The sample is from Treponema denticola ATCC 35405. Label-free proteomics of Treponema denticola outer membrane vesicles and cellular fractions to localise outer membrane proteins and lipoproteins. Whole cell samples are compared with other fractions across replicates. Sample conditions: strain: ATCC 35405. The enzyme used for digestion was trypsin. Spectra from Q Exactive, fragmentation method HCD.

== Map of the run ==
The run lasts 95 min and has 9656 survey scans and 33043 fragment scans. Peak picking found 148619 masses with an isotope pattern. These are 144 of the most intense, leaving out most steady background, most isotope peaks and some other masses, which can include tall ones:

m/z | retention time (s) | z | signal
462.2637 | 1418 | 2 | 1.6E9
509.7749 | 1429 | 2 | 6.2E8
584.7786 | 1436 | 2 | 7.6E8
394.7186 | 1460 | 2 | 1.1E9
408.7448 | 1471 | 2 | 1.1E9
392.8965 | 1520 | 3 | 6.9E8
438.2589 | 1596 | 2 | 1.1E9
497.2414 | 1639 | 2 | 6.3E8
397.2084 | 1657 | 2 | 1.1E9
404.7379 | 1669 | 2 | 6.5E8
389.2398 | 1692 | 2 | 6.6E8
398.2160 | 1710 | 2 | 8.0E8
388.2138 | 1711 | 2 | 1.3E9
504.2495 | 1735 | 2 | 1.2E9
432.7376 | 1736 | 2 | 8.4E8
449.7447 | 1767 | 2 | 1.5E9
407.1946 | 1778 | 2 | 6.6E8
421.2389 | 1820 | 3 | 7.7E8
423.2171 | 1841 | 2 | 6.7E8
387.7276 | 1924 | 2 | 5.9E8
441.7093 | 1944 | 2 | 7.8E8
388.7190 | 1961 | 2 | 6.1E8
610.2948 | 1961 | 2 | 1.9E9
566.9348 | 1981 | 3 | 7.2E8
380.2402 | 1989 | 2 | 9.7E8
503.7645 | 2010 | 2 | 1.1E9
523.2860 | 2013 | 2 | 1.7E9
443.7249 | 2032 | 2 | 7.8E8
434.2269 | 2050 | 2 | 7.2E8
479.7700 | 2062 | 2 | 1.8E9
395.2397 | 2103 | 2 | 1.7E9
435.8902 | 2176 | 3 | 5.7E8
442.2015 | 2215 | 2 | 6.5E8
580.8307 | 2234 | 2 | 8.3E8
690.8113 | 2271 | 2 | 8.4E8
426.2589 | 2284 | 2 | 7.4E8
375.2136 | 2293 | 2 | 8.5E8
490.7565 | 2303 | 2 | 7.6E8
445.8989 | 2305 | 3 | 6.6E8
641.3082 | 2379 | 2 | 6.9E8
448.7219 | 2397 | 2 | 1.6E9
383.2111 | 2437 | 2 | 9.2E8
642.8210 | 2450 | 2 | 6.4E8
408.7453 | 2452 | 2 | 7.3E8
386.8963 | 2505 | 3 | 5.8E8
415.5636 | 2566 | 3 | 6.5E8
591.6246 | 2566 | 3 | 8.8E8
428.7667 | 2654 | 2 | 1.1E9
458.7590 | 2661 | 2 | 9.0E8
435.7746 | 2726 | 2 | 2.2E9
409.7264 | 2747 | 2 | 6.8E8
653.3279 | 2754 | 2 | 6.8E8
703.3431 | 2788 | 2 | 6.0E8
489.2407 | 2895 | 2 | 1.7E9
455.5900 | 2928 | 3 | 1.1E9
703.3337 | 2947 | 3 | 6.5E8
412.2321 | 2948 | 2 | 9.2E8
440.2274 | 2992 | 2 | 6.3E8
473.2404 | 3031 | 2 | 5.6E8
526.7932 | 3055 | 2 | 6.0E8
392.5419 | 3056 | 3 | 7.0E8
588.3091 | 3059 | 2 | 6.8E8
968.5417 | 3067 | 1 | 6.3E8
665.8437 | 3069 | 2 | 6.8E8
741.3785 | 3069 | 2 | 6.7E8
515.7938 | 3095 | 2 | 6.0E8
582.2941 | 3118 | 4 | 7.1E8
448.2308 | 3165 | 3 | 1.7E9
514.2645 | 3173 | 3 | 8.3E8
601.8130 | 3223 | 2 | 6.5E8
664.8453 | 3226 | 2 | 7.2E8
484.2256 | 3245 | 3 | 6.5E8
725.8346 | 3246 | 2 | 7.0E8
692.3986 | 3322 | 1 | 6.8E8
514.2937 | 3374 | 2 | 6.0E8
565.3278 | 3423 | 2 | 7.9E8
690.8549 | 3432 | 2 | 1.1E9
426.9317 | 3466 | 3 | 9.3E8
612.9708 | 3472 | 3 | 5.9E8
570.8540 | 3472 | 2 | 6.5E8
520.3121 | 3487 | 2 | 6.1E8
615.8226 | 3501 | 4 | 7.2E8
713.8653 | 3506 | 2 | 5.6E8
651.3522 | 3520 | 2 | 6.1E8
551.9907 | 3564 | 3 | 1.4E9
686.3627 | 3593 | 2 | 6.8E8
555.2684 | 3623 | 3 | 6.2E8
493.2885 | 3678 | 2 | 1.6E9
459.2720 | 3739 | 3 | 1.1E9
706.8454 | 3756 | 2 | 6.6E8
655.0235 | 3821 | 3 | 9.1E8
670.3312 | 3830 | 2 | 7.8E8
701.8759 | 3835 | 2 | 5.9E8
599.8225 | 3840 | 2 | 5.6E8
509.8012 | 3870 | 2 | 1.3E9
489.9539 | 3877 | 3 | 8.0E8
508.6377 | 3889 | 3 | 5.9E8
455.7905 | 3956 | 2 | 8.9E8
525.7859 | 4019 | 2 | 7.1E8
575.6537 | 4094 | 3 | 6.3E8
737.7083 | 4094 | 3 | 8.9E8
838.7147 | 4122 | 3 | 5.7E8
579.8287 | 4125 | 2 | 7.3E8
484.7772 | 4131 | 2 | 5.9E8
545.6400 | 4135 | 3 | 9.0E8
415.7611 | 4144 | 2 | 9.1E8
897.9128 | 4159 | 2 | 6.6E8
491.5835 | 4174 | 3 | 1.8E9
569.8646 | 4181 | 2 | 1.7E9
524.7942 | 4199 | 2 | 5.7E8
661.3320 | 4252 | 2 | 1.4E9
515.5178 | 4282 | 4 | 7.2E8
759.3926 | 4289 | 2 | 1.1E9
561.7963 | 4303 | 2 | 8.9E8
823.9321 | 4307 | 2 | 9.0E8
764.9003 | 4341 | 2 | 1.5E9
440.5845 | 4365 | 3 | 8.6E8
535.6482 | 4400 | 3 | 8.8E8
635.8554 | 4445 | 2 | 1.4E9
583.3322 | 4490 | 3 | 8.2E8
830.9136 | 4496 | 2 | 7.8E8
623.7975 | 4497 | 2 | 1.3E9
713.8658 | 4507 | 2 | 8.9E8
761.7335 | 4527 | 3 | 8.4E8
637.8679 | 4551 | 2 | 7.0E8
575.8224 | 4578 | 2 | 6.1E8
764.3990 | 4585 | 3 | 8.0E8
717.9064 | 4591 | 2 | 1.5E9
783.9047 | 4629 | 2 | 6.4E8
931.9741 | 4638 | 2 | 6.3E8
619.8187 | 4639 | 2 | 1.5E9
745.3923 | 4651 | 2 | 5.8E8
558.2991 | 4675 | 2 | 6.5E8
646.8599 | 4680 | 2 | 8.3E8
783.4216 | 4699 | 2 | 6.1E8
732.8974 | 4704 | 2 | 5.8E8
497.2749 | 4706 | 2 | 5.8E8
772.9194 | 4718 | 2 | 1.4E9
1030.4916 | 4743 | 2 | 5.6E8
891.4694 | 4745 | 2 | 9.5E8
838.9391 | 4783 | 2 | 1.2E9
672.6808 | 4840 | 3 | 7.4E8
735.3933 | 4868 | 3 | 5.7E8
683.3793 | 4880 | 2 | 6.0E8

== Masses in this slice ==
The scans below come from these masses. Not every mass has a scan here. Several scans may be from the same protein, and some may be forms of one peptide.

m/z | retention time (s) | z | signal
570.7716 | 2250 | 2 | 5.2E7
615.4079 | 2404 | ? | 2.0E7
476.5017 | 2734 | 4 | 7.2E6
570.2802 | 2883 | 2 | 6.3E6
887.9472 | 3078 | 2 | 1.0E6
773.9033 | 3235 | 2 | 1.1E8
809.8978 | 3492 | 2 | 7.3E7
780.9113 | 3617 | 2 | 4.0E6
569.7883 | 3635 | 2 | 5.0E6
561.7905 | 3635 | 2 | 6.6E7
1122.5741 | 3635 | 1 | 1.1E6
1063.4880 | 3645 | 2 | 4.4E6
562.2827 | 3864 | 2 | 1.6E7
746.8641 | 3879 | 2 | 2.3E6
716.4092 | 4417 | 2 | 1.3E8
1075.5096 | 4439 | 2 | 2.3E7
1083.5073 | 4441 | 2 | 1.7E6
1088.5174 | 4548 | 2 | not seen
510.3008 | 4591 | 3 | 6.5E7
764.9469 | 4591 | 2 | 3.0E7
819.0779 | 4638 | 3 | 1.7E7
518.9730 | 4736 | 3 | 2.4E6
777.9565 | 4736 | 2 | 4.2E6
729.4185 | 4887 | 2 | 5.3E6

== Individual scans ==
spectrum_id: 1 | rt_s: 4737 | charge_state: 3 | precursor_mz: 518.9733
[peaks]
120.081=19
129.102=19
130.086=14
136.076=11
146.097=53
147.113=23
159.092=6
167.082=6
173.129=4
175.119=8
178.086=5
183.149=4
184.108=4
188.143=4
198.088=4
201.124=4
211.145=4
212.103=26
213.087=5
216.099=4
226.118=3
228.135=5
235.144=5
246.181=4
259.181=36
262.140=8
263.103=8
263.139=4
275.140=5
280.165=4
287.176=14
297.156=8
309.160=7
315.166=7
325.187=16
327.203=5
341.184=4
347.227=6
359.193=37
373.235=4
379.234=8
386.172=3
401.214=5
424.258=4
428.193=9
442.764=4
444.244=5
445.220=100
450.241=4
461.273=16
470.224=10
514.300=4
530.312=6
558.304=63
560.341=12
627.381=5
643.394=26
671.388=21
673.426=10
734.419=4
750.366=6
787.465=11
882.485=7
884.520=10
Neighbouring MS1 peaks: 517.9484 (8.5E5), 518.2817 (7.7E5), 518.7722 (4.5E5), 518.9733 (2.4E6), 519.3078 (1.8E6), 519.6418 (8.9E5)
Fragment annotation: 147.11 (y1) | 246.18 (y2) | 347.23 (y3) | 461.27 (y4) | 560.34 (y5) | 673.43 (y6) | 787.47 (y7) | 884.52 (y8) | 442.76 (y8^2+) | 445.22 (b3) | 558.30 (b4) | 671.39 (b5) | 882.49 (b7) | 129.10 (y1-H2O) | 130.09 (y1-NH3) | 444.24 (y4-NH3) | 428.19 (b3-NH3) | 530.31 (a4) | 643.39 (a5) | 173.13 (internal-TV-CO) | 183.15 (internal-IP-CO) | 184.11 (internal-PN-CO) | 198.09 (internal-NT-H2O) | 201.12 (internal-TV) | 211.15 (internal-IP) | 212.10 (internal-PN) | 216.10 (internal-NT) | 228.14 (internal-NL) | 263.10 (internal-FD) | 297.16 (internal-VNT-H2O) | 315.17 (internal-VNT) | 325.19 (internal-IPN) | 327.20 (internal-NLV) | 424.26 (internal-PNLV) | 120.08 (Imm-F)
Possible identities:
  [Delta:H(2)C(2)]-RFDLIPNLVNTVK	probable, 85%
From: LemA family protein (TDE_0955, Q73P44)

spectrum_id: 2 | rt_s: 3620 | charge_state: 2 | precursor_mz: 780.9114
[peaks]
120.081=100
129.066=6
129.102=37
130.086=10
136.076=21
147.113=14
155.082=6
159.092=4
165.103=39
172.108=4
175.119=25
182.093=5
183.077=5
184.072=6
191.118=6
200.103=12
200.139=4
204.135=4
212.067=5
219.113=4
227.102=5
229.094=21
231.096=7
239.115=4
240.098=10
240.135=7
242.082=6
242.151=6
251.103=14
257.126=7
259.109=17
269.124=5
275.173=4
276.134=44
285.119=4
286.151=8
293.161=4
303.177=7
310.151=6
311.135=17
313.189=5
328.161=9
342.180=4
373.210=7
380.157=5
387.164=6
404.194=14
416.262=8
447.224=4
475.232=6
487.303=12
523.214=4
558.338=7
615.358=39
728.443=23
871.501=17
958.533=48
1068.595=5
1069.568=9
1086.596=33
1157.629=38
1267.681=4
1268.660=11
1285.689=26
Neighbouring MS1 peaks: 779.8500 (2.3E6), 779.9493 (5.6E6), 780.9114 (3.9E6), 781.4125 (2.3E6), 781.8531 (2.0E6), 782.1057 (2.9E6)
Fragment annotation: 175.12 (y1) | 303.18 (y2) | 416.26 (y3) | 487.30 (y4) | 558.34 (y5) | 615.36 (y6) | 728.44 (y7) | 871.50 (y8) | 958.53 (y9) | 1086.60 (y10) | 1157.63 (y11) | 1285.69 (y12) | 276.13 (b2) | 404.19 (b3) | 475.23 (b4) | 286.15 (y2-NH3) | 1069.57 (y10-NH3) | 1267.68 (y12-H2O) | 1268.66 (y12-NH3) | 259.11 (b2-NH3) | 387.16 (b3-NH3) | 129.07 (internal-GA) | 172.11 (internal-QA-CO) | 200.10 (internal-QA) | 231.10 (internal-SE[Methyl]) | 242.15 (internal-LQ) | 257.13 (internal-QQ) | 313.19 (internal-ALQ) | 328.16 (internal-QQA) | 120.08 (Imm-F)
Possible identities:
  FQQAQSE[Methyl]LGAALQR	probable, 90%
From: LemA family protein (TDE_0955, Q73P44)

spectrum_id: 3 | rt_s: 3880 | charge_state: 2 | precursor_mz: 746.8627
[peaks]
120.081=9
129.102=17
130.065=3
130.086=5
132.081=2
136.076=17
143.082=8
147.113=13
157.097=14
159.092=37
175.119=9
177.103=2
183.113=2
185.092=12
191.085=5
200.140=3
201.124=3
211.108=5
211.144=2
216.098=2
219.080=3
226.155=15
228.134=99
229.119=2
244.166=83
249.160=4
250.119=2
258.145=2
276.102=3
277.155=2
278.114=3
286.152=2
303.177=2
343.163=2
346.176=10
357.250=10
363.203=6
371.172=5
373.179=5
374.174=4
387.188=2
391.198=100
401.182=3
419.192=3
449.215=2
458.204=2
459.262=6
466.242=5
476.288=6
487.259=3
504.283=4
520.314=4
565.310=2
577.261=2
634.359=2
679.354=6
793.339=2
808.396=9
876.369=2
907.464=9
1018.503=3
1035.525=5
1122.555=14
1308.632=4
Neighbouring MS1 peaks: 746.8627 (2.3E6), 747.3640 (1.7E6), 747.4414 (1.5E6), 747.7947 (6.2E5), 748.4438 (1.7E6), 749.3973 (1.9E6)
Fragment annotation: 175.12 (y1) | 303.18 (y2) | 466.24 (y3) | 565.31 (y4) | 679.35 (y5) | 808.40 (y6) | 907.46 (y7) | 1035.53 (y8) | 1122.56 (y9) | 1308.63 (y10) | 185.09 (b2) | 371.17 (b3) | 458.20 (b4) | 286.15 (y2-NH3) | 449.22 (y3-NH3) | 1018.50 (y8-NH3) | 157.10 (a2) | 343.16 (internal-VEN) | 391.20 (internal-VYQ) | 136.08 (Imm-Y) | 159.09 (Imm-W)
Possible identities:
  [Delta:H(2)C(2)]-SAWSQVENVYQR	probable, 85%
From: LemA family protein (TDE_0955, Q73P44)

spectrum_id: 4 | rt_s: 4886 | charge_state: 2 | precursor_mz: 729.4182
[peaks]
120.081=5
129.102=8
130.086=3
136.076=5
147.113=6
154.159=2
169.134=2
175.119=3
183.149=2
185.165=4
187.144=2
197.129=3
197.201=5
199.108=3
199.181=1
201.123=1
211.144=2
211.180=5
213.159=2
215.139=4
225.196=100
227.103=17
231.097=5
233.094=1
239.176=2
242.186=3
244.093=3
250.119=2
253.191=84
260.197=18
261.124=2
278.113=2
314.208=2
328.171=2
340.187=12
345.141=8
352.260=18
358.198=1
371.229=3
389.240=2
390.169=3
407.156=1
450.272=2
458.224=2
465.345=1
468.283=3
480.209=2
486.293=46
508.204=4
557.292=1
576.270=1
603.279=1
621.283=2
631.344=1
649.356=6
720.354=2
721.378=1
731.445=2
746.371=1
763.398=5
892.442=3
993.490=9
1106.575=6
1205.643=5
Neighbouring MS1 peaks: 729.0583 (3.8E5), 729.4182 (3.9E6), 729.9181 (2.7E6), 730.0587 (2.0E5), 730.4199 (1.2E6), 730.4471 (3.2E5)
Fragment annotation: 147.11 (y1) | 260.20 (y2) | 389.24 (y3) | 486.29 (y4) | 649.36 (y5) | 763.40 (y6) | 892.44 (y7) | 993.49 (y8) | 1106.58 (y9) | 1205.64 (y10) | 253.19 (b2) | 352.26 (b3) | 465.35 (b4) | 129.10 (y1-H2O) | 130.09 (y1-NH3) | 242.19 (y2-H2O) | 371.23 (y3-H2O) | 468.28 (y4-H2O) | 631.34 (y5-H2O) | 746.37 (y6-NH3) | 225.20 (a2) | 185.17 (internal-LV-CO) | 187.14 (internal-IT-CO) | 197.13 (internal-IT-H2O) | 199.11 (internal-PE-CO) | 213.16 (internal-LV) | 215.14 (internal-IT) | 227.10 (internal-PE) | 231.10 (internal-TE) | 244.09 (internal-EN) | 250.12 (internal-NY-CO) | 261.12 (internal-YP) | 278.11 (internal-NY) | 314.21 (internal-VIT) | 340.19 (internal-PEL) | 345.14 (internal-TEN) | 390.17 (internal-YPE) | 407.16 (internal-ENY) | 458.22 (internal-ITEN) | 508.20 (internal-TENY) | 136.08 (Imm-Y)
Possible identities:
  [Delta:H(2)C(2)]-LLVITENYPELK	probable, 90%
From: LemA family protein (TDE_0955, Q73P44)

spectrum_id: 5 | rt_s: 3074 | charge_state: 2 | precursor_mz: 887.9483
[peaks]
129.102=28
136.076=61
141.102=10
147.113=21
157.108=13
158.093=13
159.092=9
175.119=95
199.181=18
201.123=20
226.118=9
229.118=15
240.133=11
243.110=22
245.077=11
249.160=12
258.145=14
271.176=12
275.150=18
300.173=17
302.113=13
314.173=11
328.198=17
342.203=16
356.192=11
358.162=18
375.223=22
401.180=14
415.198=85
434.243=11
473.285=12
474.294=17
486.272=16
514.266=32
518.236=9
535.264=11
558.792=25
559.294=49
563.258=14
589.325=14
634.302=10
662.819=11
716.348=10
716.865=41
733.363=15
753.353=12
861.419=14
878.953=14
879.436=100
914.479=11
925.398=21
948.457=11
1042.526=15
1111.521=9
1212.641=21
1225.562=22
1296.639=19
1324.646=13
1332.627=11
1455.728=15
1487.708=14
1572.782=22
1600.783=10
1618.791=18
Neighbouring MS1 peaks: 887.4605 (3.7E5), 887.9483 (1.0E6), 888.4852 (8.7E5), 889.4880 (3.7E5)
Fragment annotation: 175.12 (y1) | 914.48 (y7) | 1042.53 (y8) | 1212.64 (y10) | 1455.73 (y12) | 1618.79 (y13) | 563.26 (b4) | 634.30 (b5) | 733.36 (b6) | 861.42 (b7) | 948.46 (b8) | 1111.52 (b9) | 1225.56 (b10) | 1324.65 (b11) | 662.82 (b11^2+) | 1487.71 (b12) | 1600.78 (b13) | 157.11 (y1-H2O) | 158.09 (y1-NH3) | 271.18 (y2-NH3) | 434.24 (y3-NH3) | 535.26 (a4) | 1296.64 (a11) | 1572.78 (a13) | 878.95 (p-H2O^2+) | 879.44 (p-NH3^2+) | 136.08 (Imm-Y)
Possible identities:
  RYNEAVQSYNVYIR	confident, 99%
From: LemA family protein (TDE_0955, Q73P44)

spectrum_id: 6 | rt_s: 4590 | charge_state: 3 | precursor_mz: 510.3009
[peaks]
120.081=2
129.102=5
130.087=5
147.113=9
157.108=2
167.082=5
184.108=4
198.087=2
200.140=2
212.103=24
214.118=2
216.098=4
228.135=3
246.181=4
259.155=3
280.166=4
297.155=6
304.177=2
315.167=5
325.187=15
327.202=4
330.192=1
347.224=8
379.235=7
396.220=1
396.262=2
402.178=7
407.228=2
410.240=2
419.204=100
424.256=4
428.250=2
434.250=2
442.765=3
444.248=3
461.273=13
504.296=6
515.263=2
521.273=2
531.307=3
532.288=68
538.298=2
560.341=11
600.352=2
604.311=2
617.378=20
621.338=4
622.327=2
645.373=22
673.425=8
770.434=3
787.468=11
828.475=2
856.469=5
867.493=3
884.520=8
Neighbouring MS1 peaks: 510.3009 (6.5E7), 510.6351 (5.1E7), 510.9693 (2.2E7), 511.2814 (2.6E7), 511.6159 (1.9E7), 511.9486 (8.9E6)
Relative to scan 1, the neutral mass is about 26.02 Da lighter. The peaks in common include that scan's y1, y2, y4, y5, y6, y7, y8 and y8^2+. Moved by the same mass: that scan's b3 to 419.20, b4 to 532.29, b5 to 645.37, b7 to 856.47.
Fragment annotation: 147.11 (y1) | 246.18 (y2) | 461.27 (y4) | 560.34 (y5) | 673.43 (y6) | 787.47 (y7) | 884.52 (y8) | 442.77 (y8^2+) | 304.18 (b2) | 419.20 (b3) | 532.29 (b4) | 645.37 (b5) | 856.47 (b7) | 129.10 (y1-H2O) | 130.09 (y1-NH3) | 444.25 (y4-NH3) | 770.43 (y7-NH3) | 867.49 (y8-NH3) | 434.25 (y8-NH3^2+) | 402.18 (b3-NH3) | 515.26 (b4-NH3) | 617.38 (a5) | 828.48 (a7) | 504.30 (p-H2O^3+) | 184.11 (internal-PN-CO) | 198.09 (internal-NT-H2O) | 200.14 (internal-NL-CO) | 212.10 (internal-PN) | 214.12 (internal-VN) | 216.10 (internal-NT) | 228.14 (internal-NL) | 297.16 (internal-VNT-H2O) | 315.17 (internal-VNT) | 325.19 (internal-IPN) | 327.20 (internal-NLV) | 424.26 (internal-PNLV) | 428.25 (internal-LVNT) | 538.30 (internal-PNLVN) | 120.08 (Imm-F)
Possible identities:
  RFDLIPNLVNTVK	confident, 99%
From: LemA family protein (TDE_0955, Q73P44)

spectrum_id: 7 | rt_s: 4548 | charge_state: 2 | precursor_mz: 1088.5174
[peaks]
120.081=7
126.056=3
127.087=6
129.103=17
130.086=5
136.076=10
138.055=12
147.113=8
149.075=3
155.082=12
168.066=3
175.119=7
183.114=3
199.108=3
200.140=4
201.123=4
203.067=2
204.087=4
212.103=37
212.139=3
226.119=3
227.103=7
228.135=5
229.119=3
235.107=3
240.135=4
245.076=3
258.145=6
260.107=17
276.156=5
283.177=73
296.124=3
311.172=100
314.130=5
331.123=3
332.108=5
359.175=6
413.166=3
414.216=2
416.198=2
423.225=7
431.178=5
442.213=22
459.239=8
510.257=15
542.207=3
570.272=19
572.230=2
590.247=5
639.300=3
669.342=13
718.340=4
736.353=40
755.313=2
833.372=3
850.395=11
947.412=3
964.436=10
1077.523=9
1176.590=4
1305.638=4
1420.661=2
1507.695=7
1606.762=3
Fragment annotation: 147.11 (y1) | 276.16 (y2) | 423.23 (y3) | 510.26 (y4) | 639.30 (y5) | 736.35 (y6) | 850.40 (y7) | 964.44 (y8) | 1077.52 (y9) | 1176.59 (y10) | 1305.64 (y11) | 1420.66 (y12) | 1507.70 (y13) | 1606.76 (y14) | 155.08 (b2) | 212.10 (b3) | 311.17 (b4) | 442.21 (b5) | 570.27 (b6) | 669.34 (b7) | 129.10 (y1-H2O) | 130.09 (y1-NH3) | 258.15 (y2-H2O) | 718.34 (y6-H2O) | 833.37 (y7-NH3) | 947.41 (y8-NH3) | 127.09 (a2) | 283.18 (a4) | 414.22 (a5) | 199.11 (internal-PE-CO) | 200.14 (internal-QV-CO) | 201.12 (internal-EV-CO) | 203.07 (internal-SD) | 227.10 (internal-PE) | 228.14 (internal-QV) | 229.12 (internal-EV) | 235.11 (internal-SF) | 245.08 (internal-DE) | 260.11 (internal-MQ) | 332.11 (internal-SDE) | 359.18 (internal-VMQ) | 416.20 (internal-GVMQ) | 431.18 (internal-VSDE) | 590.25 (internal-PESFE) | 120.08 (Imm-F)
Possible identities:
  [Delta:H(2)C(2)]-AGGVMQVSDEVLNNPESFEK	probable, 90%
From: LemA family protein (TDE_0955, Q73P44)

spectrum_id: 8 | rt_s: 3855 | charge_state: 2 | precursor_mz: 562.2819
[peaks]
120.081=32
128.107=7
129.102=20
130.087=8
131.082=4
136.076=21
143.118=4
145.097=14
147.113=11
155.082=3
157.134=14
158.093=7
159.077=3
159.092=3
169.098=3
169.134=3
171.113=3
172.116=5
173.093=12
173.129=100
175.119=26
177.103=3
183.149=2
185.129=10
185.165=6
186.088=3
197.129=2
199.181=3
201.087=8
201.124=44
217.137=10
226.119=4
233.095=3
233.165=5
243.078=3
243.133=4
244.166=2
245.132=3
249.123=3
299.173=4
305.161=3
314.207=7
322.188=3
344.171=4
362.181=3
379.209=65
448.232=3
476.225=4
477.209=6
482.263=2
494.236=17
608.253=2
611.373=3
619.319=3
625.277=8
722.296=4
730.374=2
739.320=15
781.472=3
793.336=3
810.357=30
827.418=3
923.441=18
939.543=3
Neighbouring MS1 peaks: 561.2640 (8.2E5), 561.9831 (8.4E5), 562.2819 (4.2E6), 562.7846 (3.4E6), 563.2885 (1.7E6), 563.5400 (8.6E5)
Fragment annotation: 175.12 (y1) | 322.19 (y2) | 379.21 (y3) | 494.24 (y4) | 625.28 (y5) | 739.32 (y6) | 810.36 (y7) | 923.44 (y8) | 201.12 (b2) | 314.21 (b3) | 158.09 (y1-NH3) | 305.16 (y2-NH3) | 362.18 (y3-NH3) | 476.23 (y4-H2O) | 477.21 (y4-NH3) | 608.25 (y5-NH3) | 722.30 (y6-NH3) | 793.34 (y7-NH3) | 482.26 (b5-NH3) | 173.13 (a2) | 157.13 (internal-IA-CO) | 185.13 (internal-IA) | 186.09 (internal-AN) | 299.17 (internal-IAN) | 120.08 (Imm-F)
Possible identities:
  SIIANMN[Deamidated]GFR	confident, 99%
From: LemA family protein (TDE_0955, Q73P44)

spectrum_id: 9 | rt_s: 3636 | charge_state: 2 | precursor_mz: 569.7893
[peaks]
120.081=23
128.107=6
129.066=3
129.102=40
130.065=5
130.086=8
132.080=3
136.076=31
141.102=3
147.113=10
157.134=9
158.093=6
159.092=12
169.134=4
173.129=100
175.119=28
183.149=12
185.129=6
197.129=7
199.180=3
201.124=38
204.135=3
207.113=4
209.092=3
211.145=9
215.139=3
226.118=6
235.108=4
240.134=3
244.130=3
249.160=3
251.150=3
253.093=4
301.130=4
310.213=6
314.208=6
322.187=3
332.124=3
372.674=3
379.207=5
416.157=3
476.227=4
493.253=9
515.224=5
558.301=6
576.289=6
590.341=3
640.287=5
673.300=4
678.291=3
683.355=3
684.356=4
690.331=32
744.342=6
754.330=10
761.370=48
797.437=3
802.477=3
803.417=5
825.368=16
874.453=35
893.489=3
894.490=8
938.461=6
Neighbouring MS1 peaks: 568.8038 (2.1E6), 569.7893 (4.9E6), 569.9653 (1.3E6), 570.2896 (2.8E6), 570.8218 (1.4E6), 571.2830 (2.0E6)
Relative to scan 8, this peptide measures about 15.01 Da heavier. The peaks in common include that scan's b2, b3, y1, y2 and y3. Shifted by that mass: that scan's y5 to 640.29, y6 to 754.33, y7 to 825.37, y8 to 938.46.
Fragment annotation: 175.12 (y1) | 322.19 (y2) | 379.21 (y3) | 493.25 (y4) | 640.29 (y5) | 754.33 (y6) | 825.37 (y7) | 938.46 (y8) | 201.12 (b2) | 314.21 (b3) | 158.09 (y1-NH3) | 476.23 (y4-NH3) | 576.29 (y5-CH4SO) | 690.33 (y6-CH4SO) | 761.37 (y7-CH4SO) | 874.45 (y8-CH4SO) | 173.13 (a2) | 120.08 (Imm-F)
Possible identities:
  SIIANM[Oxidation]NGFR	confident, 99%
From: LemA family protein (TDE_0955, Q73P44)

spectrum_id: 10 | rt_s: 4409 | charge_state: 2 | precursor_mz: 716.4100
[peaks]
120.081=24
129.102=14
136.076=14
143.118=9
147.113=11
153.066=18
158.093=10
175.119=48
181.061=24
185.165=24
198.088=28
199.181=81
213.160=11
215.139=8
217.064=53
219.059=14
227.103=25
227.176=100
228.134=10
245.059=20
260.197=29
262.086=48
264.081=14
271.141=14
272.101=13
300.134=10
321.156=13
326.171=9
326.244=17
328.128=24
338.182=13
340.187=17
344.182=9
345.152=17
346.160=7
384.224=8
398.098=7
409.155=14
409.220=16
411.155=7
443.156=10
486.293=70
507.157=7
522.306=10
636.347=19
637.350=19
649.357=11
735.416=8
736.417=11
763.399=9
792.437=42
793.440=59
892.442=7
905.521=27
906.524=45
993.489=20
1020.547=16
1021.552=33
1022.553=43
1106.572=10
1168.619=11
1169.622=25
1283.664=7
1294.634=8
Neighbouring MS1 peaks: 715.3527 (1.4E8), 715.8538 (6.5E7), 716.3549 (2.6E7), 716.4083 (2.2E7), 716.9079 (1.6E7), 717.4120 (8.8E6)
Relative to scan 4, the neutral mass is about 26.02 Da lighter. Shared peaks include that scan's y1, y2, y4, y5, y6, y7, y8 and y9. Moved by the same mass: scan 4's b2 to 227.18, b3 to 326.24.
Fragment annotation: 147.11 (y1) | 260.20 (y2) | 486.29 (y4) | 649.36 (y5) | 763.40 (y6) | 892.44 (y7) | 993.49 (y8) | 1106.57 (y9) | 227.18 (b2) | 326.24 (b3) | 129.10 (y1-H2O) | 199.18 (a2) | 326.17 (internal-ITE-H2O) | 340.19 (internal-PEL) | 344.18 (internal-ITE) | 136.08 (Imm-Y)
Possible identities:
  LLVITENYPELK	confident, 99%
From: LemA family protein (TDE_0955, Q73P44)
Probable second peptide in the scan: M[Oxidation]NFDLGVNLAYR/2 at m/z 714.85, with 175.12 (y1) | 262.09 (b2) | 338.18 (y2) | 409.16 (b3) | 409.22 (y3) | 522.31 (y4) | 636.35 (y5) | 735.42 (y6) | 792.44 (y7) | 905.52 (y8) | 1020.55 (y9)

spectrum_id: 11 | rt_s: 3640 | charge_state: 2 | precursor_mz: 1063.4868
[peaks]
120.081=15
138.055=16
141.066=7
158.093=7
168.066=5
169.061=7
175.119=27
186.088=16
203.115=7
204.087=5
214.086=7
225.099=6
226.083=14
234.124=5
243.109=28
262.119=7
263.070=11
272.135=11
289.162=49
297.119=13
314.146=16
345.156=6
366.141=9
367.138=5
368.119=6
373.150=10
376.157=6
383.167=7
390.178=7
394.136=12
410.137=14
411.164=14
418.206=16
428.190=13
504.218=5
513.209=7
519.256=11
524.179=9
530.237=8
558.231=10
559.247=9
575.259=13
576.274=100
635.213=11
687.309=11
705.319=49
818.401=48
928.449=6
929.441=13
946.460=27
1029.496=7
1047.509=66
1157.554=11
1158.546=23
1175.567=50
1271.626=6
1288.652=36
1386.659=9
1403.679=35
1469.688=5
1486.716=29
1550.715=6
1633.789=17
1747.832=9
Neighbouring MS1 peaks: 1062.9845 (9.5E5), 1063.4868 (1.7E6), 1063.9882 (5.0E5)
Fragment annotation: 175.12 (y1) | 289.16 (y2) | 418.21 (y3) | 519.26 (y4) | 576.27 (y5) | 705.32 (y6) | 818.40 (y7) | 946.46 (y8) | 1047.51 (y9) | 1175.57 (y10) | 1288.65 (y11) | 1403.68 (y12) | 1550.72 (y13) | 186.09 (b2) | 314.15 (b3) | 428.19 (b4) | 575.26 (b5) | 272.14 (y2-NH3) | 559.25 (y5-NH3) | 687.31 (y6-H2O) | 928.45 (y8-H2O) | 929.44 (y8-NH3) | 1029.50 (y9-H2O) | 1157.55 (y10-H2O) | 1158.55 (y10-NH3) | 1271.63 (y11-NH3) | 1386.66 (y12-NH3) | 1486.72 (y13-CH4SO) | 1633.79 (y14-CH4SO) | 1747.83 (y15-CH4SO) | 169.06 (b2-NH3) | 297.12 (b3-NH3) | 411.16 (b4-NH3) | 558.23 (b5-NH3) | 158.09 (a2) | 234.12 (internal-NF-CO) | 243.11 (internal-NQ) | 262.12 (internal-NF) | 263.07 (internal-M[Oxidation]D) | 376.16 (internal-M[Oxidation]DL) | 390.18 (internal-QNF) | 410.14 (internal-FM[Oxidation]D) | 504.22 (internal-NQNF) | 524.18 (internal-NFM[Oxidation]D) | 120.08 (Imm-F)
Possible identities:
  ANQNFM[Oxidation]DLQTQLEGTENR picked at isotope +1	confident, 99%
From: LemA family protein (TDE_0955, Q73P44)

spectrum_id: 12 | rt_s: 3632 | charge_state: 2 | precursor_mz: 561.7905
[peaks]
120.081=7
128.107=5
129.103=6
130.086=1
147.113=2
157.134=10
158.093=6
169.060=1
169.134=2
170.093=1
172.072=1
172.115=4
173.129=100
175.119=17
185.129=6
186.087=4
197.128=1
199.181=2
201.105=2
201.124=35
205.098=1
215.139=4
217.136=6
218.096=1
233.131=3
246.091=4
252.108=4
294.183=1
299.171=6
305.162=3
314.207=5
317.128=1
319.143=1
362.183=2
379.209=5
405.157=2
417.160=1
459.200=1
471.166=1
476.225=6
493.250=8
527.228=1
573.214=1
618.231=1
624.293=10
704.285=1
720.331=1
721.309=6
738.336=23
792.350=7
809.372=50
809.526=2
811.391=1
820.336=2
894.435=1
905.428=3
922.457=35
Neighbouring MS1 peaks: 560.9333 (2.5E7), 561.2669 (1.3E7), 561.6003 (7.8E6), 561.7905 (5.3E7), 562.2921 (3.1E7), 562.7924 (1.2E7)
Relative to scan 8, this peptide measures about 0.98 Da lighter. Shared peaks include scan 8's b2, b3, y1 and y3. Shifted by that mass: scan 8's y4 to 493.25, y5 to 624.29, y6 to 738.34, y7 to 809.37, y8 to 922.46.
Fragment annotation: 175.12 (y1) | 379.21 (y3) | 493.25 (y4) | 624.29 (y5) | 738.34 (y6) | 809.37 (y7) | 922.46 (y8) | 201.12 (b2) | 314.21 (b3) | 158.09 (y1-NH3) | 305.16 (y2-NH3) | 362.18 (y3-NH3) | 476.23 (y4-NH3) | 721.31 (y6-NH3) | 792.35 (y7-NH3) | 905.43 (y8-NH3) | 173.13 (a2) | 157.13 (internal-IA-CO) | 172.07 (internal-NG) | 185.13 (internal-IA) | 186.09 (internal-AN) | 205.10 (internal-GF) | 218.10 (internal-NM-CO) | 246.09 (internal-NM) | 299.17 (internal-IAN) | 317.13 (internal-ANM) | 319.14 (internal-NGF) | 120.08 (Imm-F)
Possible identities:
  SIIANMNGFR	confident, 99%
From: LemA family protein (TDE_0955, Q73P44)

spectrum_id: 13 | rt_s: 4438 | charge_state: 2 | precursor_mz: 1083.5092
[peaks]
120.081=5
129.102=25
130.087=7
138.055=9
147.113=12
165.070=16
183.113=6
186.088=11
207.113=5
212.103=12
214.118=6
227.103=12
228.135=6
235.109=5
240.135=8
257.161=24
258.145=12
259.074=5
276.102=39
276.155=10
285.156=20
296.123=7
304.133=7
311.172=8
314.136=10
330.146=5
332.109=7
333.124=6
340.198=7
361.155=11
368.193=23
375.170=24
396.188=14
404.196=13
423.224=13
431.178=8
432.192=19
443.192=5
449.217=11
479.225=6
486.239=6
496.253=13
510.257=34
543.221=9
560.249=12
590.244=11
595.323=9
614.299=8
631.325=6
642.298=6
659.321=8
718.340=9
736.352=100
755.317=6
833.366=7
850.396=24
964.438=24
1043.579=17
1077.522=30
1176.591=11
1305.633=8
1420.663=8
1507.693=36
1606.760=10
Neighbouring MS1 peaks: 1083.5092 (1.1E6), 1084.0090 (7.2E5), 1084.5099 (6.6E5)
Relative to scan 7, this peptide measures about 10.02 Da lighter. Recurring here: scan 7's y7, y8, y9, y10, y11, y12, y13 and y14. Shifted by that mass: scan 7's b5 to 432.19, b6 to 560.25, b7 to 659.32.
Fragment annotation: 147.11 (y1) | 276.16 (y2) | 423.22 (y3) | 510.26 (y4) | 736.35 (y6) | 850.40 (y7) | 964.44 (y8) | 1077.52 (y9) | 1176.59 (y10) | 1305.63 (y11) | 1420.66 (y12) | 1507.69 (y13) | 1606.76 (y14) | 186.09 (b3) | 285.16 (b4) | 432.19 (b5) | 560.25 (b6) | 659.32 (b7) | 129.10 (y1-H2O) | 130.09 (y1-NH3) | 258.15 (y2-H2O) | 718.34 (y6-H2O) | 833.37 (y7-NH3) | 368.19 (b5-CH4SO) | 496.25 (b6-CH4SO) | 543.22 (b6-NH3) | 595.32 (b7-CH4SO) | 642.30 (b7-NH3) | 257.16 (a4) | 404.20 (a5) | 631.33 (a7) | 207.11 (internal-SF-CO) | 212.10 (internal-NP) | 214.12 (internal-GGV) | 227.10 (internal-PE) | 228.14 (internal-QV) | 235.11 (internal-SF) | 276.10 (internal-M[Oxidation]Q) | 296.12 (internal-PES-H2O) | 304.13 (internal-GVM[Oxidation]) | 314.14 (internal-PES) | 332.11 (internal-SDE) | 361.16 (internal-GGVM[Oxidation]) | 375.17 (internal-VM[Oxidation]Q) | 431.18 (internal-VSDE) | 590.24 (internal-PESFE) | 120.08 (Imm-F)
Possible identities:
  AGGVM[Oxidation]QVSDEVLNNPESFEK	confident, 99%
From: LemA family protein (TDE_0955, Q73P44)

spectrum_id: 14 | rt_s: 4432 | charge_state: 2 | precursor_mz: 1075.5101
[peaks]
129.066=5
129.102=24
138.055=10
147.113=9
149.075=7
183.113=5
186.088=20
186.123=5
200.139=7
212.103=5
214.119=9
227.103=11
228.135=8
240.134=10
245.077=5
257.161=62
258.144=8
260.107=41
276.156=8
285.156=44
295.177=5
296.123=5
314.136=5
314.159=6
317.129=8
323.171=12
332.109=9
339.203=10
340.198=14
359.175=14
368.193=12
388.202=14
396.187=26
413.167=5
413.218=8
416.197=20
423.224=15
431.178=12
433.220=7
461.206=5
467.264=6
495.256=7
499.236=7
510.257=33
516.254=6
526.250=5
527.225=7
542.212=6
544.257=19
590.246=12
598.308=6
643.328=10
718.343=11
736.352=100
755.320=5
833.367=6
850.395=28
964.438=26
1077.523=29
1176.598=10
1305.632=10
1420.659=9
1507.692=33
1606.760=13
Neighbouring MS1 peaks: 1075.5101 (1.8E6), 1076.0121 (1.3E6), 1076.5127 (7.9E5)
Compared with scan 13, the neutral mass is about 16.00 Da lighter. Recurring here: scan 13's y7, y8, y9, y10, y11, y12, y13 and y14. Shifted by that mass: scan 13's b5 to 416.20, b6 to 544.26, b7 to 643.33.
Fragment annotation: 147.11 (y1) | 276.16 (y2) | 423.22 (y3) | 510.26 (y4) | 736.35 (y6) | 850.40 (y7) | 964.44 (y8) | 1077.52 (y9) | 1176.60 (y10) | 1305.63 (y11) | 1420.66 (y12) | 1507.69 (y13) | 1606.76 (y14) | 129.07 (b2) | 186.09 (b3) | 285.16 (b4) | 416.20 (b5) | 544.26 (b6) | 643.33 (b7) | 129.10 (y1-H2O) | 258.14 (y2-H2O) | 718.34 (y6-H2O) | 833.37 (y7-NH3) | 526.25 (b6-H2O) | 527.23 (b6-NH3) | 257.16 (a4) | 388.20 (a5) | 200.14 (internal-QV-CO) | 212.10 (internal-NP) | 214.12 (internal-GGV) | 227.10 (internal-PE) | 228.14 (internal-QV) | 245.08 (internal-DE) | 260.11 (internal-MQ) | 296.12 (internal-PES-H2O) | 314.14 (internal-PES) | 332.11 (internal-SDE) | 359.18 (internal-VMQ) | 431.18 (internal-VSDE) | 461.21 (internal-PESF) | 590.25 (internal-PESFE)
Possible identities:
  AGGVMQVSDEVLNNPESFEK	confident, 99%
From: LemA family protein (TDE_0955, Q73P44)

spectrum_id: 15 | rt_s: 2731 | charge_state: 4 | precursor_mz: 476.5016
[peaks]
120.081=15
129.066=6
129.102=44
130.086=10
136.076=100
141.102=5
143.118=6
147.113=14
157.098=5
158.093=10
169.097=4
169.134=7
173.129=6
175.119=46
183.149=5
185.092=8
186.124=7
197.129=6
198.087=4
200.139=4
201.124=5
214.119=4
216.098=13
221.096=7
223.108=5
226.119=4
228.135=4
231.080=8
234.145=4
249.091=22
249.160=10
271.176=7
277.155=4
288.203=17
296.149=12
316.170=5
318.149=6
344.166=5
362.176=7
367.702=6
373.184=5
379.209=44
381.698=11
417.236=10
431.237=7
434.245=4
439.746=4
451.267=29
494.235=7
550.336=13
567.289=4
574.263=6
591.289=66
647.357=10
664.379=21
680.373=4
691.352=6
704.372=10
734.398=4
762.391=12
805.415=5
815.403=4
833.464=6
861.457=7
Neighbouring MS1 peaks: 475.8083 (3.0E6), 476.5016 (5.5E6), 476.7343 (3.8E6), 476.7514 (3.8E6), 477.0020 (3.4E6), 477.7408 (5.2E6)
Compared with scan 5, the neutral mass is about 128.10 Da heavier. Shared peaks include scan 5's y1. Shifted by that mass: scan 5's b4 to 691.35 (b5 here), b5 to 762.39 (b6 here), b6 to 861.46 (b7 here).
Fragment annotation: 175.12 (y1) | 288.20 (y2) | 451.27 (y3) | 550.34 (y4) | 664.38 (y5) | 691.35 (b5) | 762.39 (b6) | 381.70 (b6^2+) | 861.46 (b7) | 431.24 (b7^2+) | 158.09 (y1-NH3) | 271.18 (y2-NH3) | 434.25 (y3-NH3) | 647.36 (y5-NH3) | 373.18 (b6-NH3^2+) | 734.40 (a6) | 833.46 (a7) | 136.08 (Imm-Y)
Possible identities:
  KRYNEAVQSYNVYIR	confident, 99%
From: LemA family protein (TDE_0955, Q73P44)

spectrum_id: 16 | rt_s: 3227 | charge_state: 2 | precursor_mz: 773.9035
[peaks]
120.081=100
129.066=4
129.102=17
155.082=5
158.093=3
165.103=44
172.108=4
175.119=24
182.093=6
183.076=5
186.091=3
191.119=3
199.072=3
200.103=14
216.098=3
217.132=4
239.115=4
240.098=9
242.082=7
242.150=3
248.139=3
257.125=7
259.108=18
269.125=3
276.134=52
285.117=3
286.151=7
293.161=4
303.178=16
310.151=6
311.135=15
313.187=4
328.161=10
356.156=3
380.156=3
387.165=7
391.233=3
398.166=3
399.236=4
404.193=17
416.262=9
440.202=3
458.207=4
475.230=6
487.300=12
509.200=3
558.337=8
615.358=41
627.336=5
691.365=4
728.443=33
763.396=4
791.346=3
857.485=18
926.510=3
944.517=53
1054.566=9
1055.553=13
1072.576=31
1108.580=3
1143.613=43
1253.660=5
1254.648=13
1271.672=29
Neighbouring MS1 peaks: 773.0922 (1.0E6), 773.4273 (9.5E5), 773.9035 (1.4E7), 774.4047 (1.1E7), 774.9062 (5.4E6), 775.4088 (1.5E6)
Relative to scan 2, the neutral mass is about 14.02 Da lighter. Recurring here: scan 2's b4, y1, y2, y3, y4, y5, y6 and y7. Shifted by that mass: that scan's y8 to 857.49, y9 to 944.52, y10 to 1072.58, y11 to 1143.61, y12 to 1271.67.
Fragment annotation: 175.12 (y1) | 303.18 (y2) | 416.26 (y3) | 487.30 (y4) | 558.34 (y5) | 615.36 (y6) | 728.44 (y7) | 857.49 (y8) | 944.52 (y9) | 1072.58 (y10) | 1143.61 (y11) | 1271.67 (y12) | 276.13 (b2) | 404.19 (b3) | 475.23 (b4) | 158.09 (y1-NH3) | 286.15 (y2-NH3) | 399.24 (y3-NH3) | 926.51 (y9-H2O) | 1054.57 (y10-H2O) | 1055.55 (y10-NH3) | 1253.66 (y12-H2O) | 1254.65 (y12-NH3) | 627.34 (y12-H2O^2+) | 691.37 (y13-H2O^2+) | 259.11 (b2-NH3) | 387.17 (b3-NH3) | 458.21 (b4-NH3) | 248.14 (a2) | 129.07 (internal-GA) | 172.11 (internal-QA-CO) | 200.10 (internal-QA) | 216.10 (internal-QS) | 242.15 (internal-LQ) | 257.13 (internal-QQ) | 313.19 (internal-ALQ) | 328.16 (internal-QQA) | 120.08 (Imm-F)
Possible identities:
  FQQAQSELGAALQR	confident, 99%
From: LemA family protein (TDE_0955, Q73P44)

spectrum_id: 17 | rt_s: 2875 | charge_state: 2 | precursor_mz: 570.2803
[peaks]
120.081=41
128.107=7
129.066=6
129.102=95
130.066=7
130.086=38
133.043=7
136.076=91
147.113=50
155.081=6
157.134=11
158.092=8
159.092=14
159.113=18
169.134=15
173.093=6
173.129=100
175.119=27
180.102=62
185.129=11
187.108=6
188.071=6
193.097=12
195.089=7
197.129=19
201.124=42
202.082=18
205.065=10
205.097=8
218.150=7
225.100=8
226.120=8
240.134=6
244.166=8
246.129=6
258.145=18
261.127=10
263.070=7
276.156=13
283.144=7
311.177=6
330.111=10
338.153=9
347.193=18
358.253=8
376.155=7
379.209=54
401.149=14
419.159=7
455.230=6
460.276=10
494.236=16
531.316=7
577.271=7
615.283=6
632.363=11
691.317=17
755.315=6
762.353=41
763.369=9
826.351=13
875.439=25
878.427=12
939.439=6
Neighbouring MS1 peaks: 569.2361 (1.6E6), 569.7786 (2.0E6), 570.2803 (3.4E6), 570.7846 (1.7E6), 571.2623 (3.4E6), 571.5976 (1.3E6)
Against scan 9, the neutral mass is about 0.98 Da heavier. Recurring here: that scan's b2, y1 and y3. Shifted by that mass: scan 9's y4 to 494.24, y6 to 755.32, y7 to 826.35, y8 to 939.44.
Fragment annotation: 175.12 (y1) | 379.21 (y3) | 494.24 (y4) | 755.32 (y6) | 826.35 (y7) | 939.44 (y8) | 201.12 (b2) | 158.09 (y1-NH3) | 577.27 (y5-CH4SO) | 691.32 (y6-CH4SO) | 762.35 (y7-CH4SO) | 875.44 (y8-CH4SO) | 173.13 (a2) | 120.08 (Imm-F)
Possible identities:
  SIIANM[Oxidation]N[Deamidated]GFR	probable, 90%
From: LemA family protein (TDE_0955, Q73P44)
Probable second peptide in the scan: LM[Oxidation]DMTALAEK/2 at m/z 569.78, with 147.11 (y1) | 261.13 (b2) | 276.16 (y2) | 347.19 (y3) | 376.16 (b3) | 460.28 (y4) | 531.32 (y5) | 632.36 (y6) | 878.43 (y8)

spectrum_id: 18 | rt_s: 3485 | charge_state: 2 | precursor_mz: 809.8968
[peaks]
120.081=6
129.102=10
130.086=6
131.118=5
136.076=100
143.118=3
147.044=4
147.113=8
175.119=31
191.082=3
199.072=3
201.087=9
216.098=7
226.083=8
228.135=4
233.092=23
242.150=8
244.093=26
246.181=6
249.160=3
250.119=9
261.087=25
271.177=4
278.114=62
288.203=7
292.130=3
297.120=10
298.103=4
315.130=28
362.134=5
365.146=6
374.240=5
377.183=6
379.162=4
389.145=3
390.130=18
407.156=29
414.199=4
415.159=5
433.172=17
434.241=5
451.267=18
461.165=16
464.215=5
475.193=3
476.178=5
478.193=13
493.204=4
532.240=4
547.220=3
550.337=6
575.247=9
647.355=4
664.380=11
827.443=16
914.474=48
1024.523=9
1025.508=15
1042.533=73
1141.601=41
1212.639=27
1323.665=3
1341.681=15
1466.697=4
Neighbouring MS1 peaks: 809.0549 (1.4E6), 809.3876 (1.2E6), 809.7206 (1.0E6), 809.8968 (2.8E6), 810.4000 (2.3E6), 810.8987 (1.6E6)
Compared with scan 5, this peptide measures about 156.10 Da lighter. The peaks in common include scan 5's y1, y7, y8 and y10. Shifted by that mass: scan 5's b4 to 407.16 (b3 here), b5 to 478.19 (b4 here).
Fragment annotation: 175.12 (y1) | 288.20 (y2) | 451.27 (y3) | 550.34 (y4) | 664.38 (y5) | 827.44 (y6) | 914.47 (y7) | 1042.53 (y8) | 1141.60 (y9) | 1212.64 (y10) | 1341.68 (y11) | 278.11 (b2) | 407.16 (b3) | 478.19 (b4) | 271.18 (y2-NH3) | 434.24 (y3-NH3) | 647.36 (y5-NH3) | 1024.52 (y8-H2O) | 1025.51 (y8-NH3) | 1323.67 (y11-H2O) | 261.09 (b2-NH3) | 389.15 (b3-H2O) | 390.13 (b3-NH3) | 461.17 (b4-NH3) | 250.12 (a2) | 379.16 (a3) | 201.09 (internal-EA) | 216.10 (internal-QS) | 226.08 (internal-NE-H2O) | 228.14 (internal-VQ) | 244.09 (internal-NE) | 297.12 (internal-NEA-H2O) | 315.13 (internal-NEA) | 365.15 (internal-SYN) | 377.18 (internal-YNV) | 414.20 (internal-NEAV) | 464.22 (internal-SYNV) | 493.20 (internal-QSYN) | 136.08 (Imm-Y)
Possible identities:
  YNEAVQSYNVYIR	confident, 99%
From: LemA family protein (TDE_0955, Q73P44)

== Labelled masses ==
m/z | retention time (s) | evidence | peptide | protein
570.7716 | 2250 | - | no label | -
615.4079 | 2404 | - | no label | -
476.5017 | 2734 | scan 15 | KRYNEAVQSYNVYIR | LemA family protein (Q73P44)
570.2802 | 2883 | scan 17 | SIIANM[Oxidation]N[Deamidated]GFR | LemA family protein (Q73P44)
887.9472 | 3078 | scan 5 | RYNEAVQSYNVYIR | LemA family protein (Q73P44)
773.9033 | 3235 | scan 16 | FQQAQSELGAALQR | LemA family protein (Q73P44)
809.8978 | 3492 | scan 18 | YNEAVQSYNVYIR | LemA family protein (Q73P44)
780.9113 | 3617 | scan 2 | FQQAQSE[Methyl]LGAALQR | LemA family protein (Q73P44)
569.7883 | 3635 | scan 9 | SIIANM[Oxidation]NGFR | LemA family protein (Q73P44)
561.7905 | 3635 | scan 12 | SIIANMNGFR | LemA family protein (Q73P44)
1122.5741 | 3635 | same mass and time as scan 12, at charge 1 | SIIANMNGFR | LemA family protein (Q73P44)
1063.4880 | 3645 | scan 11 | ANQNFM[Oxidation]DLQTQLEGTENR picked at isotope +1 | LemA family protein (Q73P44)
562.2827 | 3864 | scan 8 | SIIANMN[Deamidated]GFR | LemA family protein (Q73P44)
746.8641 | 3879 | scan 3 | [Delta:H(2)C(2)]-SAWSQVENVYQR | LemA family protein (Q73P44)
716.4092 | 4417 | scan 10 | LLVITENYPELK | LemA family protein (Q73P44)
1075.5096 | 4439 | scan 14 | AGGVMQVSDEVLNNPESFEK | LemA family protein (Q73P44)
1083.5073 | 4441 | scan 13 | AGGVM[Oxidation]QVSDEVLNNPESFEK | LemA family protein (Q73P44)
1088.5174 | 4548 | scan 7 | [Delta:H(2)C(2)]-AGGVMQVSDEVLNNPESFEK | LemA family protein (Q73P44)
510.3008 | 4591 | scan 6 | RFDLIPNLVNTVK | LemA family protein (Q73P44)
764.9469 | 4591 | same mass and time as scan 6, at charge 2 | RFDLIPNLVNTVK | LemA family protein (Q73P44)
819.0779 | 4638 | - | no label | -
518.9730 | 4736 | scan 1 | [Delta:H(2)C(2)]-RFDLIPNLVNTVK | LemA family protein (Q73P44)
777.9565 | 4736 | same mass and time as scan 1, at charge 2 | [Delta:H(2)C(2)]-RFDLIPNLVNTVK | LemA family protein (Q73P44)
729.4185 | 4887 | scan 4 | [Delta:H(2)C(2)]-LLVITENYPELK | LemA family protein (Q73P44)

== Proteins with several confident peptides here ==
- Scans 1, 2, 3, 4, 5, 6, 7, 8, 9, 10, 11, 12, 13, 14, 15, 16, 17 and 18: 10 peptides of LemA family protein (TDE_0955, Q73P44). These scans cover residues 42-66, 86-149, 155-169 and 174-183 of its 202 residues.